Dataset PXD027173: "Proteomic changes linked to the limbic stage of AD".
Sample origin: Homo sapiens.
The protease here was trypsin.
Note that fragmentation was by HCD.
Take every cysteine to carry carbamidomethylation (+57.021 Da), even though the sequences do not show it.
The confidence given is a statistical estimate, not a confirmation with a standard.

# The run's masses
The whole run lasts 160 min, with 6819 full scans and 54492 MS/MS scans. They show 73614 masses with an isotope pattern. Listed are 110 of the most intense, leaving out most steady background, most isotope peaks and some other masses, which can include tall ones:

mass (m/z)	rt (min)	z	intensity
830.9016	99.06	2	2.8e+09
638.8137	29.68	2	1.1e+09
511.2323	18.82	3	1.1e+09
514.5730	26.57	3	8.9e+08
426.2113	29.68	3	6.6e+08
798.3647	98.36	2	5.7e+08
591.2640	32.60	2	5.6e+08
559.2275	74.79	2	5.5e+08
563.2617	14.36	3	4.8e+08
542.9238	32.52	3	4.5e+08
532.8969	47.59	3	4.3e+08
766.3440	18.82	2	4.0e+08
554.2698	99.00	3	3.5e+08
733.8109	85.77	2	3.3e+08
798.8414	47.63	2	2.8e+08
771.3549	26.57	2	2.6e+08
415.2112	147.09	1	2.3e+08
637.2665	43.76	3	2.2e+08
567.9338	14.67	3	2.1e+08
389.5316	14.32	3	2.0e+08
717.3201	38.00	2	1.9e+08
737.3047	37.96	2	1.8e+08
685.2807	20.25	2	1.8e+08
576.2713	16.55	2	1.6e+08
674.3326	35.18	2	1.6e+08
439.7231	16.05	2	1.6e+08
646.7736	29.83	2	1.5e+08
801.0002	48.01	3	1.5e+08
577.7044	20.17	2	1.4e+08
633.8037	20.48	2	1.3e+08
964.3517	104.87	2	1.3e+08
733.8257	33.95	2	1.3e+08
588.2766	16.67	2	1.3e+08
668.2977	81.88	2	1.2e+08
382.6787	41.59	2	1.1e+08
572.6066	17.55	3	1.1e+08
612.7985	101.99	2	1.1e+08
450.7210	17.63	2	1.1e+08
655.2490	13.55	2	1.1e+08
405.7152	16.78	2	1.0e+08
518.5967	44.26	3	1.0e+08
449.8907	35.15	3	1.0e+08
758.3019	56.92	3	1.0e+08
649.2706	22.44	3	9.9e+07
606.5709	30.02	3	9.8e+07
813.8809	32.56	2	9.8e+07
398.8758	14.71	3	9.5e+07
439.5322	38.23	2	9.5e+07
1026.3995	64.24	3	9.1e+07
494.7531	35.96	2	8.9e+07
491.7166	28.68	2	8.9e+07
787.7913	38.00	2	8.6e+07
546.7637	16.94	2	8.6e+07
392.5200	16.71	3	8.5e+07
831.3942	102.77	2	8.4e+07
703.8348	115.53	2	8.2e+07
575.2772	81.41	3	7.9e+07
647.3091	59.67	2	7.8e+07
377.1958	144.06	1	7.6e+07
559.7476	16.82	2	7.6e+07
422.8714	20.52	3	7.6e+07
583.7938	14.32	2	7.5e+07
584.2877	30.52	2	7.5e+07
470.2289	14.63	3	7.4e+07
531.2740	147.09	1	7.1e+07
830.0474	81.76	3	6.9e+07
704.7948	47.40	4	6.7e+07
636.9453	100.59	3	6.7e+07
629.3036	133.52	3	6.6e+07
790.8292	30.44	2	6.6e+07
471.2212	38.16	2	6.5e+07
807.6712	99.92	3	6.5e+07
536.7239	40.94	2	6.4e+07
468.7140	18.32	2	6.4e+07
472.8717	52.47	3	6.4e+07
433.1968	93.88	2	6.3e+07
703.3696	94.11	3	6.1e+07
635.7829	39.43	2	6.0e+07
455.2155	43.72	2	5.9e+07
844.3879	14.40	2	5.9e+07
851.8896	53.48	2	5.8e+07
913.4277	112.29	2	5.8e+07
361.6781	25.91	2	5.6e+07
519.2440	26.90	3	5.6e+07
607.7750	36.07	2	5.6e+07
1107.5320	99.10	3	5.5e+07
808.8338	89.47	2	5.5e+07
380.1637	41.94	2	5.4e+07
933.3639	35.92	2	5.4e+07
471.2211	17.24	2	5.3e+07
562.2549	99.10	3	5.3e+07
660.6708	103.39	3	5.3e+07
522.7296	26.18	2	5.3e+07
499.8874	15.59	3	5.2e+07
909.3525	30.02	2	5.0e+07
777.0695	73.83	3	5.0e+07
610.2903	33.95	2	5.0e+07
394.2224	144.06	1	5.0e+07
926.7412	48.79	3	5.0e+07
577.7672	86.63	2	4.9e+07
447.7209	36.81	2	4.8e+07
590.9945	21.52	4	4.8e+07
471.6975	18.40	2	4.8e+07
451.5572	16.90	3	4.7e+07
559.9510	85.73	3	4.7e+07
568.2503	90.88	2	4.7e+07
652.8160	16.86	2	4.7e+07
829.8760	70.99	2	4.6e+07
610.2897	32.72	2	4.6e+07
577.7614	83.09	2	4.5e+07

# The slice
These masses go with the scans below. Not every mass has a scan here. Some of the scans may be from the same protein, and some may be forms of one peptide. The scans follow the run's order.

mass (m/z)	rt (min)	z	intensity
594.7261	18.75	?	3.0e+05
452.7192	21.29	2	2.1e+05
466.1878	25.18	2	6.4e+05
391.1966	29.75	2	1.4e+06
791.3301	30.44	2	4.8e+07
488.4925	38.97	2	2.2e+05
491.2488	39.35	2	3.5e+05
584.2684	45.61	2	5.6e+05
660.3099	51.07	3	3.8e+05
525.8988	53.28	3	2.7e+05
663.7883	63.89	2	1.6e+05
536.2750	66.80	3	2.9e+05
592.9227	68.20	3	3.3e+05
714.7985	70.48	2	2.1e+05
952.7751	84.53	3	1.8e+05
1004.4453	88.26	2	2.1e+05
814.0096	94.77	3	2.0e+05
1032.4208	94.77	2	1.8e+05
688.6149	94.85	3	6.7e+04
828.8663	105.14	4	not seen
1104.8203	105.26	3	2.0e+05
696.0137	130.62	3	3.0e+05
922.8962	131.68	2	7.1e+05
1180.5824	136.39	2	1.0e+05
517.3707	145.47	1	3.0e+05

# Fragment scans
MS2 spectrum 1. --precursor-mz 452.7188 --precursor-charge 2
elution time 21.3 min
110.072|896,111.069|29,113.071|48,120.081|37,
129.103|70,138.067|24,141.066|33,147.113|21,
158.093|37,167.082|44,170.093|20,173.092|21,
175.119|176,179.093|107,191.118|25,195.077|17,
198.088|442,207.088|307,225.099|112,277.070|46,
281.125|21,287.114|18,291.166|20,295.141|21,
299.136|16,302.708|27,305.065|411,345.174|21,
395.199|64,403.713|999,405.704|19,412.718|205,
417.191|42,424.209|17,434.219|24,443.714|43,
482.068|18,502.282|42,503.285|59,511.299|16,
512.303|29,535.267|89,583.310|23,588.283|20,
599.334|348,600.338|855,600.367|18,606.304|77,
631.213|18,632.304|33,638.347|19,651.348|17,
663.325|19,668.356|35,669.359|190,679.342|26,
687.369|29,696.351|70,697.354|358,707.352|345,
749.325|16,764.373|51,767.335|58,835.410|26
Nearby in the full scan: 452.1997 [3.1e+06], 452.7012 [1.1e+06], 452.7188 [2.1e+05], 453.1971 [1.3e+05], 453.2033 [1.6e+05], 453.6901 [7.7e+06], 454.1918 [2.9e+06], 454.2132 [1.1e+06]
Assignment: S[Dehydrated]AGTATQMR (confidence 90%)
From: Bcl2-associated agonist of cell death (BAD, Q92934)
What each peak is: b3 = 198.088, y6 = 707.352, y1 = 175.119, y4 = 535.267, y5 = 606.304, y7 = 764.373, a2 = 113.071, prec-H2O(2+) = 443.714, y3-NH3 = 417.191, y1-NH3 = 158.093, b2 = 141.066, y8 = 835.410, y3 = 434.219, y6-H2O(2+) = 345.174, y5-NH3(2+) = 295.141, b4-H2O = 281.125, a3 = 170.093, b4 = 299.136

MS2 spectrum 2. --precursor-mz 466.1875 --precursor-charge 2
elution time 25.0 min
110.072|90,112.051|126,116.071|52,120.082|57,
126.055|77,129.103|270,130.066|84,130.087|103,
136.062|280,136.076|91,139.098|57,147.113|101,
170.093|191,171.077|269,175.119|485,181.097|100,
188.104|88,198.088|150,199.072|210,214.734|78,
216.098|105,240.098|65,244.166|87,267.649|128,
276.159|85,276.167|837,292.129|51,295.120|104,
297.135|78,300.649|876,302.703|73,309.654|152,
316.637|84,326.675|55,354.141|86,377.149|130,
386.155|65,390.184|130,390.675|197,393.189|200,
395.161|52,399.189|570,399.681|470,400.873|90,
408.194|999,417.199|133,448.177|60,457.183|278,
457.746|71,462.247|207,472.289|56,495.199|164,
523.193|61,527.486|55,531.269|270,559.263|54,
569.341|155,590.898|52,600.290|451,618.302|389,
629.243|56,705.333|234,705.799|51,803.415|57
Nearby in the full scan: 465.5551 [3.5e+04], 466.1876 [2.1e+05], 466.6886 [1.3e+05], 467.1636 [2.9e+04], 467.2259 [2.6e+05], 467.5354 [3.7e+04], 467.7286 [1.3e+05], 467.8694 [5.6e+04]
Assignment: QSSS[Phospho]WTR (confidence 99%)
From: Bcl2-associated agonist of cell death (BAD, Q92934)
What each peak is: y2 = 276.167, y1 = 175.119, y5-H3PO4 = 618.302, prec-H2O(2+) = 457.183, y4-H3PO4 = 531.269, y6-H3PO4 = 705.333, b2-NH3 = 199.072, y3 = 462.247, y5-H3PO4(2+) = 309.654, b2-H2O = 198.088, prec-H3PO4(2+) = 417.199, b2 = 216.098, a2 = 188.104, y4 = 629.243

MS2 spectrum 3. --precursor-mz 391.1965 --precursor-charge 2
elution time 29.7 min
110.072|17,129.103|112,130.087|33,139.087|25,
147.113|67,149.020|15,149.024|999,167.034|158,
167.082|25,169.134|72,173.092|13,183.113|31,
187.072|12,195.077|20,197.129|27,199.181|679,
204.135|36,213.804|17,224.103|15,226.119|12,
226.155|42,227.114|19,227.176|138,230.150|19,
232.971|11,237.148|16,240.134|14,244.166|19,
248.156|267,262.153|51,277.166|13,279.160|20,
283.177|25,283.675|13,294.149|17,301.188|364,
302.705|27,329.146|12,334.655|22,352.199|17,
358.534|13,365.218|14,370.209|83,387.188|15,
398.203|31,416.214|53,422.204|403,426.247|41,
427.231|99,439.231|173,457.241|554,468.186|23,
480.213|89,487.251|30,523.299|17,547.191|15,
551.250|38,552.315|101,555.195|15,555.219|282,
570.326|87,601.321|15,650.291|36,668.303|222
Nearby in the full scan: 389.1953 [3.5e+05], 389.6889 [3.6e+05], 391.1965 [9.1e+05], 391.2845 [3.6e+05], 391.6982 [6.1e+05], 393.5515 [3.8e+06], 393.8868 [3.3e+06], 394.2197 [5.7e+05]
Assignment: LLSS[Phospho]PGK (confidence 90%); LISS[Phospho]PGK (confidence 5%)
The sequence fits with Ile and with Leu.
From: Electroneutral sodium bicarbonate exchanger 1 (SLC4A8, Q2Y0W8) (or a close relative)
What each peak is, assuming the first: a2 = 199.181, y5-H3PO4 = 457.241, y3 = 301.188, y5 = 555.219, y6 = 668.303, b2 = 227.176, y1-H2O = 129.103, y6-H3PO4 = 570.326, y4-H3PO4 = 370.209, y1 = 147.113, y6-H2O = 650.291, y2 = 204.135, y1-NH3 = 130.087, y3-H2O = 283.177, y4 = 468.186, y6(2+) = 334.655

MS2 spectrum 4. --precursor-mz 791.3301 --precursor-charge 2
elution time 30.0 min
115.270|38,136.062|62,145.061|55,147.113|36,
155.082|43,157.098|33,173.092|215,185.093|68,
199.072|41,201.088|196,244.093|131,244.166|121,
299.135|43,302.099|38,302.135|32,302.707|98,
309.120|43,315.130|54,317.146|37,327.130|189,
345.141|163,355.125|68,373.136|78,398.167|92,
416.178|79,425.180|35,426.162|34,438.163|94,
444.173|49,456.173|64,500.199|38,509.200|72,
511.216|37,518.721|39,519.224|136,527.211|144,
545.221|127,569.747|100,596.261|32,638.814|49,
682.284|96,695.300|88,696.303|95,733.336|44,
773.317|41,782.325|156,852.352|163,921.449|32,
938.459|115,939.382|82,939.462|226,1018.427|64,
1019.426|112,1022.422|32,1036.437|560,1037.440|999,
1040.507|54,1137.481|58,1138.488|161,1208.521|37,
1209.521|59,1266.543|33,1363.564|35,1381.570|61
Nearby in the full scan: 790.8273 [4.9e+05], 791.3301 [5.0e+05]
Assignment: AEDGATPSPSNET[Phospho]PK selected as M+1 (confidence 90%)
From: Myristoylated alanine-rich C-kinase substrate (MARCKS, P29966)
What each peak is: y9+i = 1037.440, y9 = 1036.437, y9-H3PO4+i = 939.462, a2 = 173.092, b2 = 201.088, y7 = 852.352, a4 = 345.141, y10+i = 1138.488, b6-H2O = 527.211, y9(2+)+i = 519.224, internal NE = 244.093, b6 = 545.221, y2 = 244.166, y9-H3PO4 = 938.459, y9-H2O+i = 1019.426, y8 = 939.382, a5 = 416.178, b4 = 373.136, internal PS = 185.093, b4-H2O = 355.125, y9-H2O = 1018.427, y11+i = 1209.521, y10 = 1137.481, b5 = 444.173, internal PSN = 299.135, y9(2+) = 518.721, internal EDG = 302.099, y11 = 1208.521, y1 = 147.113, y3 = 425.180, b5-H2O = 426.162, internal PS-CO = 157.098

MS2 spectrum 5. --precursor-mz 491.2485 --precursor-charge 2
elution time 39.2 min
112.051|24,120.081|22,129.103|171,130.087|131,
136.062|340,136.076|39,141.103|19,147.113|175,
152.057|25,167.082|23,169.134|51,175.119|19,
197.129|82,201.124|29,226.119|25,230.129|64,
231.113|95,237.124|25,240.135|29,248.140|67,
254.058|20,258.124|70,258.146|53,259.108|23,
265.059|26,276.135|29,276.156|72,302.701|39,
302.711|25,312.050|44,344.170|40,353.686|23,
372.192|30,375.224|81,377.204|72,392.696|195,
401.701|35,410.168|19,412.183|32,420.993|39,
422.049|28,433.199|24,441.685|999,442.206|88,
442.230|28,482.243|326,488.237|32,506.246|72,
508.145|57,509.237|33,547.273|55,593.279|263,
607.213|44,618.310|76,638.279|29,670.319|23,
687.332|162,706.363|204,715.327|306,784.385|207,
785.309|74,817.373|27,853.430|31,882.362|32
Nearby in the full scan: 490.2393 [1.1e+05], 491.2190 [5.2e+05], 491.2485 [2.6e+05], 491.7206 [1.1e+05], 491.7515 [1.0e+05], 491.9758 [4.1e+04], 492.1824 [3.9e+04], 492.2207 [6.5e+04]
Assignment: QFLSETEK (confidence 99%)
From: Ubiquitin carboxyl-terminal hydrolase isozyme L1 (UCHL1, P09936)
What each peak is: prec-H2O(2+) = 482.243, y5 = 593.279, y6 = 706.363, y1 = 147.113, y1-H2O = 129.103, y1-NH3 = 130.087, y4 = 506.246, y2 = 276.156, y3 = 377.204, b2-H2O = 258.124, a2 = 248.140, y2-H2O = 258.146, y4-H2O = 488.237, y7 = 853.430, b3-NH3 = 372.192, b2 = 276.135, b7-H2O = 817.373, y6(2+) = 353.686, b2-NH3 = 259.108, imm. F = 120.081

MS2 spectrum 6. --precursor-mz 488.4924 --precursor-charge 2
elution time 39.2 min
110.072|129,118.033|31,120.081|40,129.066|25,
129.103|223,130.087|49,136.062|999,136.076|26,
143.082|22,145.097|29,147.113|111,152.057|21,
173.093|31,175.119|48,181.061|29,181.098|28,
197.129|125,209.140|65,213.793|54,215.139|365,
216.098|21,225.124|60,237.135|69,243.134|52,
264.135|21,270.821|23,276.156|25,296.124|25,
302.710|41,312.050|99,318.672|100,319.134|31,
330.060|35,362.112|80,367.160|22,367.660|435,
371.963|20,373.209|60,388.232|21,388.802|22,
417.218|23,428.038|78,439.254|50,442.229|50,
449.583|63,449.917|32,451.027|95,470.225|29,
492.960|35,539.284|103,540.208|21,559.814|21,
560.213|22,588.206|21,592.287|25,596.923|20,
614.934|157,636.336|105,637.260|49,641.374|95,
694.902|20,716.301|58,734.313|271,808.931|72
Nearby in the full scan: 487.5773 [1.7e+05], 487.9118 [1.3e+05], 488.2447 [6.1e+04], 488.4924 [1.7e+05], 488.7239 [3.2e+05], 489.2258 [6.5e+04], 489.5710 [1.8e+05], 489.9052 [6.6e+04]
Assignment: unidentified

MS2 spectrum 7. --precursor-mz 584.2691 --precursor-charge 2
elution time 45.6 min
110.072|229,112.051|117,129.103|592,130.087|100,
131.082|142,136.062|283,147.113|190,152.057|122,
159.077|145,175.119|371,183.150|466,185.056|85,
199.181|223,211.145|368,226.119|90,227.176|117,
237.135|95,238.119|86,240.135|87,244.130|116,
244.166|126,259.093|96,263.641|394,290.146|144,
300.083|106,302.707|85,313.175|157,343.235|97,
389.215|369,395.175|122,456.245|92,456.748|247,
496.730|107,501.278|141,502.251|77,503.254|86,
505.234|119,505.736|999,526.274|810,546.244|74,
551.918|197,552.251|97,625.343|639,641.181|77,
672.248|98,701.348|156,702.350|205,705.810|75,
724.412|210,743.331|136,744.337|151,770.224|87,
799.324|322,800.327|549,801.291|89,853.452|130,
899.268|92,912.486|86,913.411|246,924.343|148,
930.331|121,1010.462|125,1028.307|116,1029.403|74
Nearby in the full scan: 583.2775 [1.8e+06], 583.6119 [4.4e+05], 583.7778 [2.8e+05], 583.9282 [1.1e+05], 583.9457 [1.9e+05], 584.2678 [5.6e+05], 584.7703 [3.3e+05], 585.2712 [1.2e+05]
Assignment: ASPLS[Phospho]SDSPVK (confidence 45%); ASPLSSDS[Phospho]PVK (confidence 35%); ASPLSS[Phospho]DSPVK (confidence 10%)
These differ only in where the modification sits.
From: C2 domain-containing protein 2 (C2CD2, Q9Y426)
What each peak is, assuming the first: y1-H2O = 129.103, y7 = 799.324, y1 = 147.113, y7-H3PO4 = 701.348, b2 = 159.077, a2 = 131.082, y9(2+) = 505.234, y1-NH3 = 130.087, y3 = 343.235, y9-H3PO4(2+) = 456.245, b3-H2O = 238.119

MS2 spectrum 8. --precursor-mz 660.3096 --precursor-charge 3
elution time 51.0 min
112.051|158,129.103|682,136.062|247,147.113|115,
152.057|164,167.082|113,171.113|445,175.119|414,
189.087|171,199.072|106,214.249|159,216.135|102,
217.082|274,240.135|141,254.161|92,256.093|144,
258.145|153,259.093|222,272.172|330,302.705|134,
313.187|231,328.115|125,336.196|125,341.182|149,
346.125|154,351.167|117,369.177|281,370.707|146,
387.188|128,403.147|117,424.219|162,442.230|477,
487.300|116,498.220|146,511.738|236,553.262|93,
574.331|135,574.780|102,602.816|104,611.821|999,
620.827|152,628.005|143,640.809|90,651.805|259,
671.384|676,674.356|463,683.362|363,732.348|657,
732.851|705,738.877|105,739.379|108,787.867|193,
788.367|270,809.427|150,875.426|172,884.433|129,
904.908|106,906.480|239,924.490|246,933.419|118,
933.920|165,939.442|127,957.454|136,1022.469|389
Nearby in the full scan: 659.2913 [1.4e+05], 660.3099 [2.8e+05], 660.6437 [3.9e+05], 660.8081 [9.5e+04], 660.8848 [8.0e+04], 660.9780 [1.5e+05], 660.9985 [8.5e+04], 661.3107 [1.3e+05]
Assignment: LGSEEPSKEPSS[Phospho]PSAQLR (confidence 95%)
From: Rab effector MyRIP (MYRIP, Q8NFW9)
What each peak is: y13(2+)+i = 732.851, y6 = 671.384, y13(2+) = 732.348, internal EPSK = 442.230, b2 = 171.113, y1 = 175.119, y9 = 1022.469, y13-H3PO4(2+) = 683.362, b4-H2O = 369.177, internal SE = 217.082, y14-H2O(2+)+i = 788.367, y9-H3PO4 = 924.490, y9(2+) = 511.738, internal PSK = 313.187, internal EE = 259.093, y14-H2O(2+) = 787.867, internal SE-CO = 189.087, y17(2+)+i = 933.920, internal SEE = 346.125, b3 = 258.145, y7-H3PO4(2+) = 370.707, b5-H2O = 498.220, b3-H2O = 240.135, b9 = 957.454, y5 = 574.331, y17-H3PO4(2+) = 884.433, b4 = 387.188, b9-H2O = 939.442, y6(2+) = 336.196, internal SEE-H2O = 328.115, y17(2+) = 933.419, internal GSEE = 403.147, y4 = 487.300, internal SE-H2O = 199.072, y16(2+) = 904.908, internal SK = 216.135

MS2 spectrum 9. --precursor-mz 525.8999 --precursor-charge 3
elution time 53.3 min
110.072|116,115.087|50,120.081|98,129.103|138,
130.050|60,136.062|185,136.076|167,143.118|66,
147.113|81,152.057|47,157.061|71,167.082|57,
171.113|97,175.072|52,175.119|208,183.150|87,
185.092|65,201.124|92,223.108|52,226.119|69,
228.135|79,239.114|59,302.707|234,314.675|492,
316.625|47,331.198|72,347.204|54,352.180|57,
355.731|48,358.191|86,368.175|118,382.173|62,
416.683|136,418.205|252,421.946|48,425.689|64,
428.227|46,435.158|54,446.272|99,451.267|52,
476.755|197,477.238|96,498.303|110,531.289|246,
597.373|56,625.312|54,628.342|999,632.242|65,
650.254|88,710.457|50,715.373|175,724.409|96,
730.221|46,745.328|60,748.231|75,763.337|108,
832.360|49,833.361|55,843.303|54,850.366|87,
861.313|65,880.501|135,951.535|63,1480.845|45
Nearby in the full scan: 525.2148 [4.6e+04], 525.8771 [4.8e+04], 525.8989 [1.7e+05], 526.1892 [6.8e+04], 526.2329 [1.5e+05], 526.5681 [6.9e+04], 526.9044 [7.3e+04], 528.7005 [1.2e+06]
Assignment: S[Phospho]PSHDGSLSPLQDR (confidence 70%); SPS[Phospho]HDGSLSPLQDR (confidence 25%)
These differ only in where the modification sits.
From: Protein phosphatase 1 regulatory subunit 14A (PPP1R14A, Q96A00)
What each peak is, assuming the first: y5 = 628.342, y5(2+) = 314.675, y3 = 418.205, y4 = 531.289, y1 = 175.119, y6 = 715.373, imm. H = 110.072, b8-H3PO4 = 763.337, internal SL = 201.124, b7-H3PO4 = 650.254, b9-H3PO4 = 850.366, y6(2+) = 358.191, b7 = 748.231, internal PS = 185.092, b8 = 861.313, b9-H3PO4(2+) = 425.689, b8-H3PO4(2+) = 382.173, b2-H3PO4 = 167.082, b8-H2O = 843.303, b7-H2O = 730.221

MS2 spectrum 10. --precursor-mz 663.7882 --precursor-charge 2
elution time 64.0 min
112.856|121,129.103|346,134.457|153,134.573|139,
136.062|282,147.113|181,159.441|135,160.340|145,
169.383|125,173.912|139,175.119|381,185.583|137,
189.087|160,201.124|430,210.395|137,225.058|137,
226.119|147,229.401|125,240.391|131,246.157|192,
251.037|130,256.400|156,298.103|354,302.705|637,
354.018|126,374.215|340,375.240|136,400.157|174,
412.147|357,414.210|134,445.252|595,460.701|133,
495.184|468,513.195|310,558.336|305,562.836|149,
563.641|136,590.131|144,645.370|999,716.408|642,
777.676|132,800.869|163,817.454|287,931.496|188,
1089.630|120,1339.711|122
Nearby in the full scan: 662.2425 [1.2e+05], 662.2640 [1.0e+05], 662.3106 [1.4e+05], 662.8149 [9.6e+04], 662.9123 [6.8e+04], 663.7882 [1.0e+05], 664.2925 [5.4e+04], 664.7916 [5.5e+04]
Assignment: no reliable match

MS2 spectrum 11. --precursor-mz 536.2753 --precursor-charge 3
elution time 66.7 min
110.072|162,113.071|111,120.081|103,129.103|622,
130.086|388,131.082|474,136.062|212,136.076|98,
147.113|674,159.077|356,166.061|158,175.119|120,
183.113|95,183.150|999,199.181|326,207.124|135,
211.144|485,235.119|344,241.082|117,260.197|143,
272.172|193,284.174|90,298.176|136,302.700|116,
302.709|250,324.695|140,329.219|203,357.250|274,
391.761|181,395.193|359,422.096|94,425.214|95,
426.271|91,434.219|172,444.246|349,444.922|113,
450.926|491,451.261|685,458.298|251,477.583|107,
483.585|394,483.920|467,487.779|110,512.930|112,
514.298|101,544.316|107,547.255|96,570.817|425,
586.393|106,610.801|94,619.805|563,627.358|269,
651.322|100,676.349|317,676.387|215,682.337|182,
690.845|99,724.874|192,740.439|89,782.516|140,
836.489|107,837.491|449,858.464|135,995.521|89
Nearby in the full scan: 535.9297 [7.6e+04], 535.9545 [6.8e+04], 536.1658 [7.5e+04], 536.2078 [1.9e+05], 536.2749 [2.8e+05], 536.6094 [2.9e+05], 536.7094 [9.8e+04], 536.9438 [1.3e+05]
Assignment: ASPLSSDS[Phospho]PVKTPIK (confidence 80%); ASPLS[Phospho]SDSPVKTPIK (confidence 10%); ASPLSS[Phospho]DSPVKTPIK (confidence 10%)
These differ only in where the modification sits.
From: C2 domain-containing protein 2 (C2CD2, Q9Y426)
What each peak is, assuming the first: y1 = 147.113, y1-H2O = 129.103, y11(2+) = 619.805, a2 = 131.082, y13(3+)+i = 483.920, y11-H3PO4(2+) = 570.817, y13(3+) = 483.585, y1-NH3 = 130.086, b2 = 159.077, y12(2+) = 676.349, y3 = 357.250, y12-H3PO4(2+) = 627.358, y4 = 458.298, internal VKT = 329.219, y13(2+) = 724.874, y7(2+) = 391.761, y2 = 260.197, y7 = 782.516, internal SPL = 298.176, y5 = 586.393, y11-H2O(2+) = 610.801, y8-H3PO4(2+) = 426.271

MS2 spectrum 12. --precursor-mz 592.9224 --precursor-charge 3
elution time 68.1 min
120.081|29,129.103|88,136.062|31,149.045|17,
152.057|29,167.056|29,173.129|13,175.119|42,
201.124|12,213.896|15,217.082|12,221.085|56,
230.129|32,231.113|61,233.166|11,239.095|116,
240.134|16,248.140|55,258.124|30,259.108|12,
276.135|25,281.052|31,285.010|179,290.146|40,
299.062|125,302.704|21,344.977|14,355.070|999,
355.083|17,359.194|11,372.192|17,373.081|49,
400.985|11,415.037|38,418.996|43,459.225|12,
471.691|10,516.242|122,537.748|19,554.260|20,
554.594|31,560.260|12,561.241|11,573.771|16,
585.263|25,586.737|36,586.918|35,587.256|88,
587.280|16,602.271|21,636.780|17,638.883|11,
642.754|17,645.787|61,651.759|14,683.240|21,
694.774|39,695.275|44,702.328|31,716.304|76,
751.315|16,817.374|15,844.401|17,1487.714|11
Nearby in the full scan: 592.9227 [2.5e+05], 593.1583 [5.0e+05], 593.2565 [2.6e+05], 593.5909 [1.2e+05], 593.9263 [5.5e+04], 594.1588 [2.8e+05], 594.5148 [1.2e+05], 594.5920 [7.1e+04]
Assignment: QFLSETEKMS[Phospho]PEDR (confidence 99%)
From: Ubiquitin carboxyl-terminal hydrolase isozyme L1 (UCHL1, P09936)
What each peak is: y4 = 516.242, y6-H3PO4 = 716.304, y11-H3PO4(2+) = 645.787, a2 = 248.140, y11(2+)+i = 695.275, y1 = 175.119, y2 = 290.146, y11(2+) = 694.774, y9(2+) = 586.737, prec-H2O(3+) = 586.918, y12-H3PO4(2+) = 702.328, b2-H2O = 258.124, imm. F = 120.081, y5-H3PO4 = 585.263, b2 = 276.135, y5 = 683.240, y10-H3PO4(2+) = 602.271, y9-H3PO4(2+) = 537.748, y7-H3PO4 = 844.401, b3-NH3 = 372.192, b5-H2O = 587.280, y12(2+) = 751.315, b7-H2O = 817.374, b4-NH3 = 459.225, b2-NH3 = 259.108, prec-H3PO4(3+) = 560.260, internal TEK = 359.194, y7(2+) = 471.691

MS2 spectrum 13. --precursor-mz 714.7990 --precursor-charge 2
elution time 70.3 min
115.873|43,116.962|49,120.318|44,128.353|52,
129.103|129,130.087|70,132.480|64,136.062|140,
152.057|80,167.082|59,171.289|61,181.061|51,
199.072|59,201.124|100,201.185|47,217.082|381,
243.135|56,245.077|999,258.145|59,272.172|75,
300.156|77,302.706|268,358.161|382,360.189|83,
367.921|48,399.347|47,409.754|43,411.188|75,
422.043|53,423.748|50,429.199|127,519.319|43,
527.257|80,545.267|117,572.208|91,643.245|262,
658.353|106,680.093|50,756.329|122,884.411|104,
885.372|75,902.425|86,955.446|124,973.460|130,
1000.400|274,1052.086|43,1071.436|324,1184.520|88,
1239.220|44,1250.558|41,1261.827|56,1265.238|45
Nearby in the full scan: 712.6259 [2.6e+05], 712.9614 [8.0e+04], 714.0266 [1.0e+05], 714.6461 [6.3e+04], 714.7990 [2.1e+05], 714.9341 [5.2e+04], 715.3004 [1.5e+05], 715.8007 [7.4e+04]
Assignment: DELADEIANS[Phospho]SGK (confidence 50%); DELADEIANSS[Phospho]GK (confidence 50%)
These differ only in where the modification sits.
From: Myosin-9 (MYH9, P35579)
What each peak is, assuming the first: b2 = 245.077, b3 = 358.161, a2 = 217.082, y10 = 1071.436, y9 = 1000.400, y6 = 643.245, y10-H3PO4 = 973.460, y1-H2O = 129.103, b4 = 429.199, y7 = 756.329, y6-H3PO4 = 545.267, y7-H3PO4 = 658.353, y5 = 572.208, y11 = 1184.520, y9-H3PO4 = 902.425, y4-H3PO4 = 360.189, internal LAD = 300.156, y8 = 885.372, b4-H2O = 411.188, y1-NH3 = 130.087, internal EL = 243.135

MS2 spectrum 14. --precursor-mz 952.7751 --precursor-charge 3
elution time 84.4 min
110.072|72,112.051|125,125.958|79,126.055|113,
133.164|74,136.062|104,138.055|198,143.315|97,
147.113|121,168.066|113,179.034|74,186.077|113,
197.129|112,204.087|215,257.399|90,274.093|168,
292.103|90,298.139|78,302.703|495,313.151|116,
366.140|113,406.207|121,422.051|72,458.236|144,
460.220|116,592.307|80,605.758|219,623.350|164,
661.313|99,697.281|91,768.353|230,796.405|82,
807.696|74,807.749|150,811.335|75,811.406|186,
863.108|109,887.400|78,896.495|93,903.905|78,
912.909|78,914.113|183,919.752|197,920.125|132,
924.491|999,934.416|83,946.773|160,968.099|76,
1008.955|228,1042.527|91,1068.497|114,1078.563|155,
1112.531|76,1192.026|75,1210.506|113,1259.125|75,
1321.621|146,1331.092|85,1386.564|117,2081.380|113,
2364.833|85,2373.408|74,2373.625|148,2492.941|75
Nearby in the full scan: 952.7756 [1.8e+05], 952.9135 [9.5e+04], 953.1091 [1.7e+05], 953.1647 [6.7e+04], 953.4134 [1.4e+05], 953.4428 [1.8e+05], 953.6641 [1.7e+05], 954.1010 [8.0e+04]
Assignment: VPAEGSEGLPESHSGTPGYLTS[Phospho]PELHK (confidence 30%); VPAEGSEGLPESHSGTPGY[Phospho]LTSPELHK (confidence 25%)
These differ only in where the modification sits.
From: Ectopic P granules protein 5 homolog (EPG5, Q9HCE0), if the peptide is right
What each peak is, assuming the first: b16(2+) = 768.353, y18(2+) = 1008.955, y26(3+) = 919.752, y5 = 623.350, prec-H2O(3+) = 946.773, y11 = 1321.621, prec-H3PO4(3+) = 920.125, y1 = 147.113, b22-H3PO4(2+) = 1068.497, b2 = 197.129, y11(2+) = 661.313, y16-NH3(2+) = 887.400, imm. H = 110.072

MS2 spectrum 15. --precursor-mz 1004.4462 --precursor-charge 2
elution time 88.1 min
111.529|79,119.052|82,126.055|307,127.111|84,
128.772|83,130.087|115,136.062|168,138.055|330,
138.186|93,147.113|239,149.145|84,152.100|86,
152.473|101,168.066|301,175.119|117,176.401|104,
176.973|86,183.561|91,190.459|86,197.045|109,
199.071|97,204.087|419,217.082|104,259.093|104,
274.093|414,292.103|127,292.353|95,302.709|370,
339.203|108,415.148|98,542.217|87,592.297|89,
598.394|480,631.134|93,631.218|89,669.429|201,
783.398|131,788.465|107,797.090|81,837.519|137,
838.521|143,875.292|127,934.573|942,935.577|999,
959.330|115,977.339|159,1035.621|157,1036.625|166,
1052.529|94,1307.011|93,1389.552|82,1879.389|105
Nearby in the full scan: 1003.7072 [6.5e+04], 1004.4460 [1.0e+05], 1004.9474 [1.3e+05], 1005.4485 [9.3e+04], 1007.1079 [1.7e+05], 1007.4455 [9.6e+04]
Assignment: ESESES[Phospho]DETPPAAPQLIK (confidence 45%); ESES[Phospho]ESDETPPAAPQLIK (confidence 40%)
These differ only in where the modification sits.
From: H/ACA ribonucleoprotein complex subunit DKC1 (DKC1, O60832)
What each peak is, assuming the first: y9+i = 935.577, y9 = 934.573, y5 = 598.394, y1 = 147.113, y6 = 669.429, y10+i = 1036.625, y10 = 1035.621, y8+i = 838.521, y8 = 837.519, b8-H3PO4 = 875.292, y1-NH3 = 130.087, internal PQL = 339.203, b2 = 217.082, b4-H2O = 415.148, b2-H2O = 199.071, b6-H3PO4 = 631.218

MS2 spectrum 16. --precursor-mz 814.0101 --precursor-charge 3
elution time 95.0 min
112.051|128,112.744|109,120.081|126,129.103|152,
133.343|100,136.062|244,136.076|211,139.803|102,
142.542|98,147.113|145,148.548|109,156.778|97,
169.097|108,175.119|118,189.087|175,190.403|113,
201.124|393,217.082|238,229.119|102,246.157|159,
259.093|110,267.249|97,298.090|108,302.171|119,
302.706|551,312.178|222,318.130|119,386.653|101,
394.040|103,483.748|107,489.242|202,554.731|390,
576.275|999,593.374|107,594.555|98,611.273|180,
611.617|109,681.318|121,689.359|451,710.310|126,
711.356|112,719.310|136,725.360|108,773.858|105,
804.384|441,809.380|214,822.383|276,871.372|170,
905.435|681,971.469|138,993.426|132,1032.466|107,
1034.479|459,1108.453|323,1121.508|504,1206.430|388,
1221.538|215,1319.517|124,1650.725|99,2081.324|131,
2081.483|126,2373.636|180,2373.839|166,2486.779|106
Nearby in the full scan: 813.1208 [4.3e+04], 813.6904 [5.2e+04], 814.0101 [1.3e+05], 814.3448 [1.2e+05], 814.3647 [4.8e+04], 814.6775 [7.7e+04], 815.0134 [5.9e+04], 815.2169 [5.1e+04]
Assignment: DLDTHQVS[Phospho]DDLSETDISNEAR (confidence 99%)
From: Rab effector MyRIP (MYRIP, Q8NFW9)
What each peak is: y5 = 576.275, y8 = 905.435, y10 = 1121.508, y9 = 1034.479, y6 = 689.359, y7 = 804.384, a2 = 201.124, b10-H3PO4(2+) = 554.731, b10 = 1206.430, b10-H3PO4 = 1108.453, internal DT = 217.082, b11-H3PO4 = 1221.538, b7 = 809.380, y4 = 489.242, b11-H3PO4(2+) = 611.273, internal DT-CO = 189.087, y2 = 246.157, b13-H3PO4(2+) = 719.310, b9-H3PO4 = 993.426, b6 = 710.310, b11 = 1319.517, internal SET = 318.130, y1 = 175.119, b2 = 229.119

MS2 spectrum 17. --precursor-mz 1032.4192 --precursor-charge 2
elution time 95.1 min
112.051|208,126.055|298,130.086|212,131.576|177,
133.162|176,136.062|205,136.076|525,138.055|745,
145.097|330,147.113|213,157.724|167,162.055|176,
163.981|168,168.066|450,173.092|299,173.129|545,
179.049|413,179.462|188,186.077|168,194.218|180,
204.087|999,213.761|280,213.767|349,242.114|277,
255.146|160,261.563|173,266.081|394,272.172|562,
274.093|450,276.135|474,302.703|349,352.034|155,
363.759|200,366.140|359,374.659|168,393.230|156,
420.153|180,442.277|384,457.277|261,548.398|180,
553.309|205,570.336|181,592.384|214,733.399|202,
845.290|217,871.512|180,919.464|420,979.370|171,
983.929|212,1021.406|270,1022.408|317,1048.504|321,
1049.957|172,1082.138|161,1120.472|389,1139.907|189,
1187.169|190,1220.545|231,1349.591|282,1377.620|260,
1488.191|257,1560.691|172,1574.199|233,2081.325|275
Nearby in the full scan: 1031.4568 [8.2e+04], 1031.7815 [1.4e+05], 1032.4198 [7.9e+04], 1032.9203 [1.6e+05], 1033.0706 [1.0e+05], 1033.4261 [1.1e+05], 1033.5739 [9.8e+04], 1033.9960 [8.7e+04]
Assignment: FQMT[Phospho]QEVVCDECPNVK (confidence 90%)
From: DnaJ homolog subfamily B member 11 (DNAJB11, Q9UBS4)
What each peak is: b2 = 276.135, y9 = 1120.472, y8+i = 1022.408, y8 = 1021.406, y4 = 457.277, b6 = 845.290, y1 = 147.113, y1-NH3 = 130.086

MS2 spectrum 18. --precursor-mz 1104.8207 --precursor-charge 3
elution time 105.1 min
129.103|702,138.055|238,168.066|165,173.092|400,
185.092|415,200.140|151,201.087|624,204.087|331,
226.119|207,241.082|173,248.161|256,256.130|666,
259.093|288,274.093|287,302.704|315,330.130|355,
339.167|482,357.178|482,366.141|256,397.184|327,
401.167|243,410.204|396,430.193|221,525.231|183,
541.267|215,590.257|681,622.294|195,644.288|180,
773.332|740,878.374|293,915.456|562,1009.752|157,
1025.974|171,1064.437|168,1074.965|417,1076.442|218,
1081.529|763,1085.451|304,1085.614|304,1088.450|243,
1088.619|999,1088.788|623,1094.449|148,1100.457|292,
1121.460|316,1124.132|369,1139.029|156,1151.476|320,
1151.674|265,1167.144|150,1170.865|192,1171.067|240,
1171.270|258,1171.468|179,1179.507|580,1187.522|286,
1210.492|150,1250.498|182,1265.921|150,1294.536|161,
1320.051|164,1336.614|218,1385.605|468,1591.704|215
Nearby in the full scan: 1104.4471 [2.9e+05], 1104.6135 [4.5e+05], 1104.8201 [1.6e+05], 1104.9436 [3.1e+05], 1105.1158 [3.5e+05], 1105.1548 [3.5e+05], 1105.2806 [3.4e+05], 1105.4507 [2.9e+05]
Assignment: [Acetyl]-AAATADPGAGNPQPGDSSGGGAGGGLPS[Phospho]PGEQELSR (confidence 90%)
From: Ran-binding protein 10 (RANBP10, Q6VN20)
What each peak is: y10-H3PO4 = 1081.529, y10(2+) = 590.257, b3 = 256.130, y10 = 1179.507, y8 = 915.456, b4 = 357.178, b4-H2O = 339.167, y30(2+) = 1385.605, y23(2+) = 1074.965, b2 = 185.092, b5-H2O = 410.204, internal GNPQ = 397.184, y25(2+) = 1187.522, y30-H3PO4(2+) = 1336.614, y16 = 1591.704, y10-H3PO4(2+) = 541.267, internal PGA = 226.119, b6-H2O = 525.231, y23-H3PO4(2+) = 1025.974, y9-H2O = 1064.437

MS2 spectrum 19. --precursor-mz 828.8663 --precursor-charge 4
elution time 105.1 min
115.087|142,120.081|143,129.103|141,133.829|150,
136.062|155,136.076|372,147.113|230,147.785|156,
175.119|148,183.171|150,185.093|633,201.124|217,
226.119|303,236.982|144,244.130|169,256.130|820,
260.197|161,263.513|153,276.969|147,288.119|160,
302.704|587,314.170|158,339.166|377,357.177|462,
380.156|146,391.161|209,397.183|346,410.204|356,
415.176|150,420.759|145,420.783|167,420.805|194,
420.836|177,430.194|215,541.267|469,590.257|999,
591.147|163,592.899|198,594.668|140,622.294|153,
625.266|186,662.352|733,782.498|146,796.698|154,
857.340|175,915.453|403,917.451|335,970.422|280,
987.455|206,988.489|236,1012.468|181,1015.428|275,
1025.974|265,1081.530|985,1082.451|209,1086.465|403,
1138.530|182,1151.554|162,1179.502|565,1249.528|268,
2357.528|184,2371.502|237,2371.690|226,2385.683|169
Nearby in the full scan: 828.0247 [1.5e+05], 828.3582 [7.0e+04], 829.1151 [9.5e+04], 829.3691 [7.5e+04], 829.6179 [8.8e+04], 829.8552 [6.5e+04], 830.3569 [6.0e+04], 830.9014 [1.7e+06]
Same neutral mass as scan 18, in a different charge state and at about the same time. Shared peaks include that scan's b2, b3, b4, y8, y10 and y10(2+).
Assignment: [Acetyl]-AAATADPGAGNPQPGDSSGGGAGGGLPS[Phospho]PGEQELSR (confidence 90%)
From: Ran-binding protein 10 (RANBP10, Q6VN20)
What each peak is: y10(2+) = 590.257, y10-H3PO4 = 1081.530, b3 = 256.130, b2 = 185.093, y10 = 1179.502, y10-H3PO4(2+) = 541.267, b4 = 357.177, y8 = 915.453, b4-H2O = 339.166, b5-H2O = 410.204, internal GNPQ = 397.183, internal PQ = 226.119, y23-H3PO4(2+) = 1025.974, internal LS = 201.124, y9 = 1082.451, y25-H3PO4(2+) = 1138.530, y4-NH3(2+) = 244.130, internal TAD = 288.119, y1 = 175.119

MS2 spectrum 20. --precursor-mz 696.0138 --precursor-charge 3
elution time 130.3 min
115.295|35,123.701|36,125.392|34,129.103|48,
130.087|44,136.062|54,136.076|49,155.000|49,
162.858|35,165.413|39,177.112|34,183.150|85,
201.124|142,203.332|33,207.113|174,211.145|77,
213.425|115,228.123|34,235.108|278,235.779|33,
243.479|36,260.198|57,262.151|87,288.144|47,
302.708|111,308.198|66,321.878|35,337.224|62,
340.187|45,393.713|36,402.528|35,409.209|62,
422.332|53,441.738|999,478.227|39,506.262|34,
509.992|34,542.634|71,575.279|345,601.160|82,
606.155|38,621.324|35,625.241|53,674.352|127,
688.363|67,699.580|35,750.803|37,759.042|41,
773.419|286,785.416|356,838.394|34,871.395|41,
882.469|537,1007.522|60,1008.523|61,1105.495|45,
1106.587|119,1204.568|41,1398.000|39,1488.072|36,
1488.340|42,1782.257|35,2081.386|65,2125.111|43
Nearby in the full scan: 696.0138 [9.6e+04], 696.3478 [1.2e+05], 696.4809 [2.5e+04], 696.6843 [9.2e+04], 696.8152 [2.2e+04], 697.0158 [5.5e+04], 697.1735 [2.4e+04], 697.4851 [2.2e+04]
Assignment: not identified

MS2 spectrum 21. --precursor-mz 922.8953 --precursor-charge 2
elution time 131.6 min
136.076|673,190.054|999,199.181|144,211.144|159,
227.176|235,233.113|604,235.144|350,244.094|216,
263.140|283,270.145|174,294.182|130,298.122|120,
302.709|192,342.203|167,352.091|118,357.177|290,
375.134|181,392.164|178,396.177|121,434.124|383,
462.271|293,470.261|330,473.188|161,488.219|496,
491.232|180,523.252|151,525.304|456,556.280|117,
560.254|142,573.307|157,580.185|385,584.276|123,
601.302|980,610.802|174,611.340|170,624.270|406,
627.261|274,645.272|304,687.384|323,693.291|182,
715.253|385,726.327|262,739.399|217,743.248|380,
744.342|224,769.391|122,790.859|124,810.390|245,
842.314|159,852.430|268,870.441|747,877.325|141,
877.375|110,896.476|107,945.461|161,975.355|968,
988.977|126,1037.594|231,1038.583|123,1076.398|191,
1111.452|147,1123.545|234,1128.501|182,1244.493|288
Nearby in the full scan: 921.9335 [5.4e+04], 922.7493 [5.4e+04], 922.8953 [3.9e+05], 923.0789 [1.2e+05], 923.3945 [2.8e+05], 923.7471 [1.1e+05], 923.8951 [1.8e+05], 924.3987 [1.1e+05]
Assignment: ILDQMPATPSS[Phospho]PMYVD (confidence 90%); ILDQMPATPS[Phospho]SPMYVD (confidence 5%)
These differ only in where the modification sits.
From: Dual specificity mitogen-activated protein kinase kinase 4 (MAP2K4, P45985)
What each peak is, assuming the first: b5 = 601.302, y8 = 975.355, b8 = 870.441, imm. Y = 136.076, y2 = 233.113, internal LDQM = 488.219, y5 = 624.270, internal PSS[Phospho]PM = 580.185, internal PSS[Phospho]PMY = 743.248, b4 = 470.261, internal LDQ = 357.177, y11 = 1244.493, b8-H2O = 852.430, b2 = 227.176, b11-H3PO4 = 1123.545, y9 = 1076.398, y6-H3PO4 = 693.291, internal DQM = 375.134, internal PMYV = 491.232, internal PMY = 392.164, internal PAT = 270.145, b3 = 342.203, a5 = 573.307, a2 = 199.181, b5-NH3 = 584.276, b7 = 769.391, y3 = 396.177, internal PSS[Phospho] = 352.091, y8-H3PO4 = 877.375

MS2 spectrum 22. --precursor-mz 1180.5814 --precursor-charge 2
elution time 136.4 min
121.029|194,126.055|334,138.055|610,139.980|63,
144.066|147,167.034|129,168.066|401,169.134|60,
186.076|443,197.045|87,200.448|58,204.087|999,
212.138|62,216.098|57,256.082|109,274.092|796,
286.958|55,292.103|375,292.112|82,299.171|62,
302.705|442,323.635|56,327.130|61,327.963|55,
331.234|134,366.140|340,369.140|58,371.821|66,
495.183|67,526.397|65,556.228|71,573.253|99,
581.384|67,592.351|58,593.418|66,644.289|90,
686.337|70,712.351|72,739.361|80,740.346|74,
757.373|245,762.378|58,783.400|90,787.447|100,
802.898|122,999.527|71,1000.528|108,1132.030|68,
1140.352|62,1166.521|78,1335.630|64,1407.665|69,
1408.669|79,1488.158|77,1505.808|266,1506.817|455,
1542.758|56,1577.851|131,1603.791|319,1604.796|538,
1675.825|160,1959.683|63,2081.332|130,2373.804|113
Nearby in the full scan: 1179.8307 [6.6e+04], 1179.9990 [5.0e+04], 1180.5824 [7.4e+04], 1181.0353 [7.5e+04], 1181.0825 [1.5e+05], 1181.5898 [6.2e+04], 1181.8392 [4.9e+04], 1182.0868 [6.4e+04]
Assignment: LDETNLAPVLQS[Phospho]PDGNWVALK (confidence 90%)
From: Rab effector MyRIP (MYRIP, Q8NFW9)
What each peak is: y14+i = 1604.796, y14-H3PO4+i = 1506.817, y14 = 1603.791, y14-H3PO4 = 1505.808, b7 = 757.373, y3 = 331.234, y7 = 787.447, b5 = 573.253, b7-H2O = 739.361, y12+i = 1408.669, y10 = 1166.521, b7-NH3 = 740.346, b5-NH3 = 556.228, y9 = 999.527, b6 = 686.337, y12 = 1407.665

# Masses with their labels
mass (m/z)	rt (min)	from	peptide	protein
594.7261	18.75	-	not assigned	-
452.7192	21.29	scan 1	S[Dehydrated]AGTATQMR	BAD
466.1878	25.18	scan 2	QSSS[Phospho]WTR	BAD
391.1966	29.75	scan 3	LLSS[Phospho]PGK	SLC4A8 (or a close relative)
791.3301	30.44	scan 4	AEDGATPSPSNET[Phospho]PK selected as M+1	MARCKS
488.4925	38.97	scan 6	not assigned	-
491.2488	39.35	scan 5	QFLSETEK	UCHL1
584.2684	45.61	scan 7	ASPLS[Phospho]SDSPVK (site uncertain)	C2CD2
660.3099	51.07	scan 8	LGSEEPSKEPSS[Phospho]PSAQLR	MYRIP
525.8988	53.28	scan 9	S[Phospho]PSHDGSLSPLQDR (site uncertain)	PPP1R14A
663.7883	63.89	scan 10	not assigned	-
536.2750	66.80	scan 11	ASPLSSDS[Phospho]PVKTPIK (site uncertain)	C2CD2
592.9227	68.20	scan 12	QFLSETEKMS[Phospho]PEDR	UCHL1
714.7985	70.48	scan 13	DELADEIANS[Phospho]SGK (site uncertain)	MYH9
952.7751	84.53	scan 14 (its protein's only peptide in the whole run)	VPAEGSEGLPESHSGTPGYLTS[Phospho]PELHK (only a guess)	EPG5, if the peptide is right (rests on one peptide)
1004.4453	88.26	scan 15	ESESES[Phospho]DETPPAAPQLIK (site uncertain)	DKC1
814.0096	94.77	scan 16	DLDTHQVS[Phospho]DDLSETDISNEAR	MYRIP
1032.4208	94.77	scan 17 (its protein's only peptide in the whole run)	FQMT[Phospho]QEVVCDECPNVK	DNAJB11 (rests on one peptide)
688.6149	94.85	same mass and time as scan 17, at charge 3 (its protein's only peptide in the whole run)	FQMT[Phospho]QEVVCDECPNVK	DNAJB11 (rests on one peptide)
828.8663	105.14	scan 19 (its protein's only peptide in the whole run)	[Acetyl]-AAATADPGAGNPQPGDSSGGGAGGGLPS[Phospho]PGEQELSR	RANBP10 (rests on one peptide)
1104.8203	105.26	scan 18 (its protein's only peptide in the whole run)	[Acetyl]-AAATADPGAGNPQPGDSSGGGAGGGLPS[Phospho]PGEQELSR	RANBP10 (rests on one peptide)
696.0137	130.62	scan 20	not assigned	-
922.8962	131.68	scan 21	ILDQMPATPSS[Phospho]PMYVD (site uncertain)	MAP2K4
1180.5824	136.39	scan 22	LDETNLAPVLQS[Phospho]PDGNWVALK	MYRIP
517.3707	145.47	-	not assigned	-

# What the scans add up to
- Scans 1 and 2: 2 peptides of Bcl2-associated agonist of cell death (BAD, Q92934). These scans cover residues 134-149 of its 168 residues.
- Scans 5 and 12: 2 peptides of Ubiquitin carboxyl-terminal hydrolase isozyme L1 (UCHL1, P09936). These scans cover residues 116-129 of its 223 residues.
- Scans 7 and 11: 2 peptides of C2 domain-containing protein 2 (C2CD2, Q9Y426). These scans cover residues 434-448 of its 696 residues.
- Scans 8, 16 and 22: 3 peptides of Rab effector MyRIP (MYRIP, Q8NFW9). These scans cover residues 339-359 and 532-570 of its 859 residues.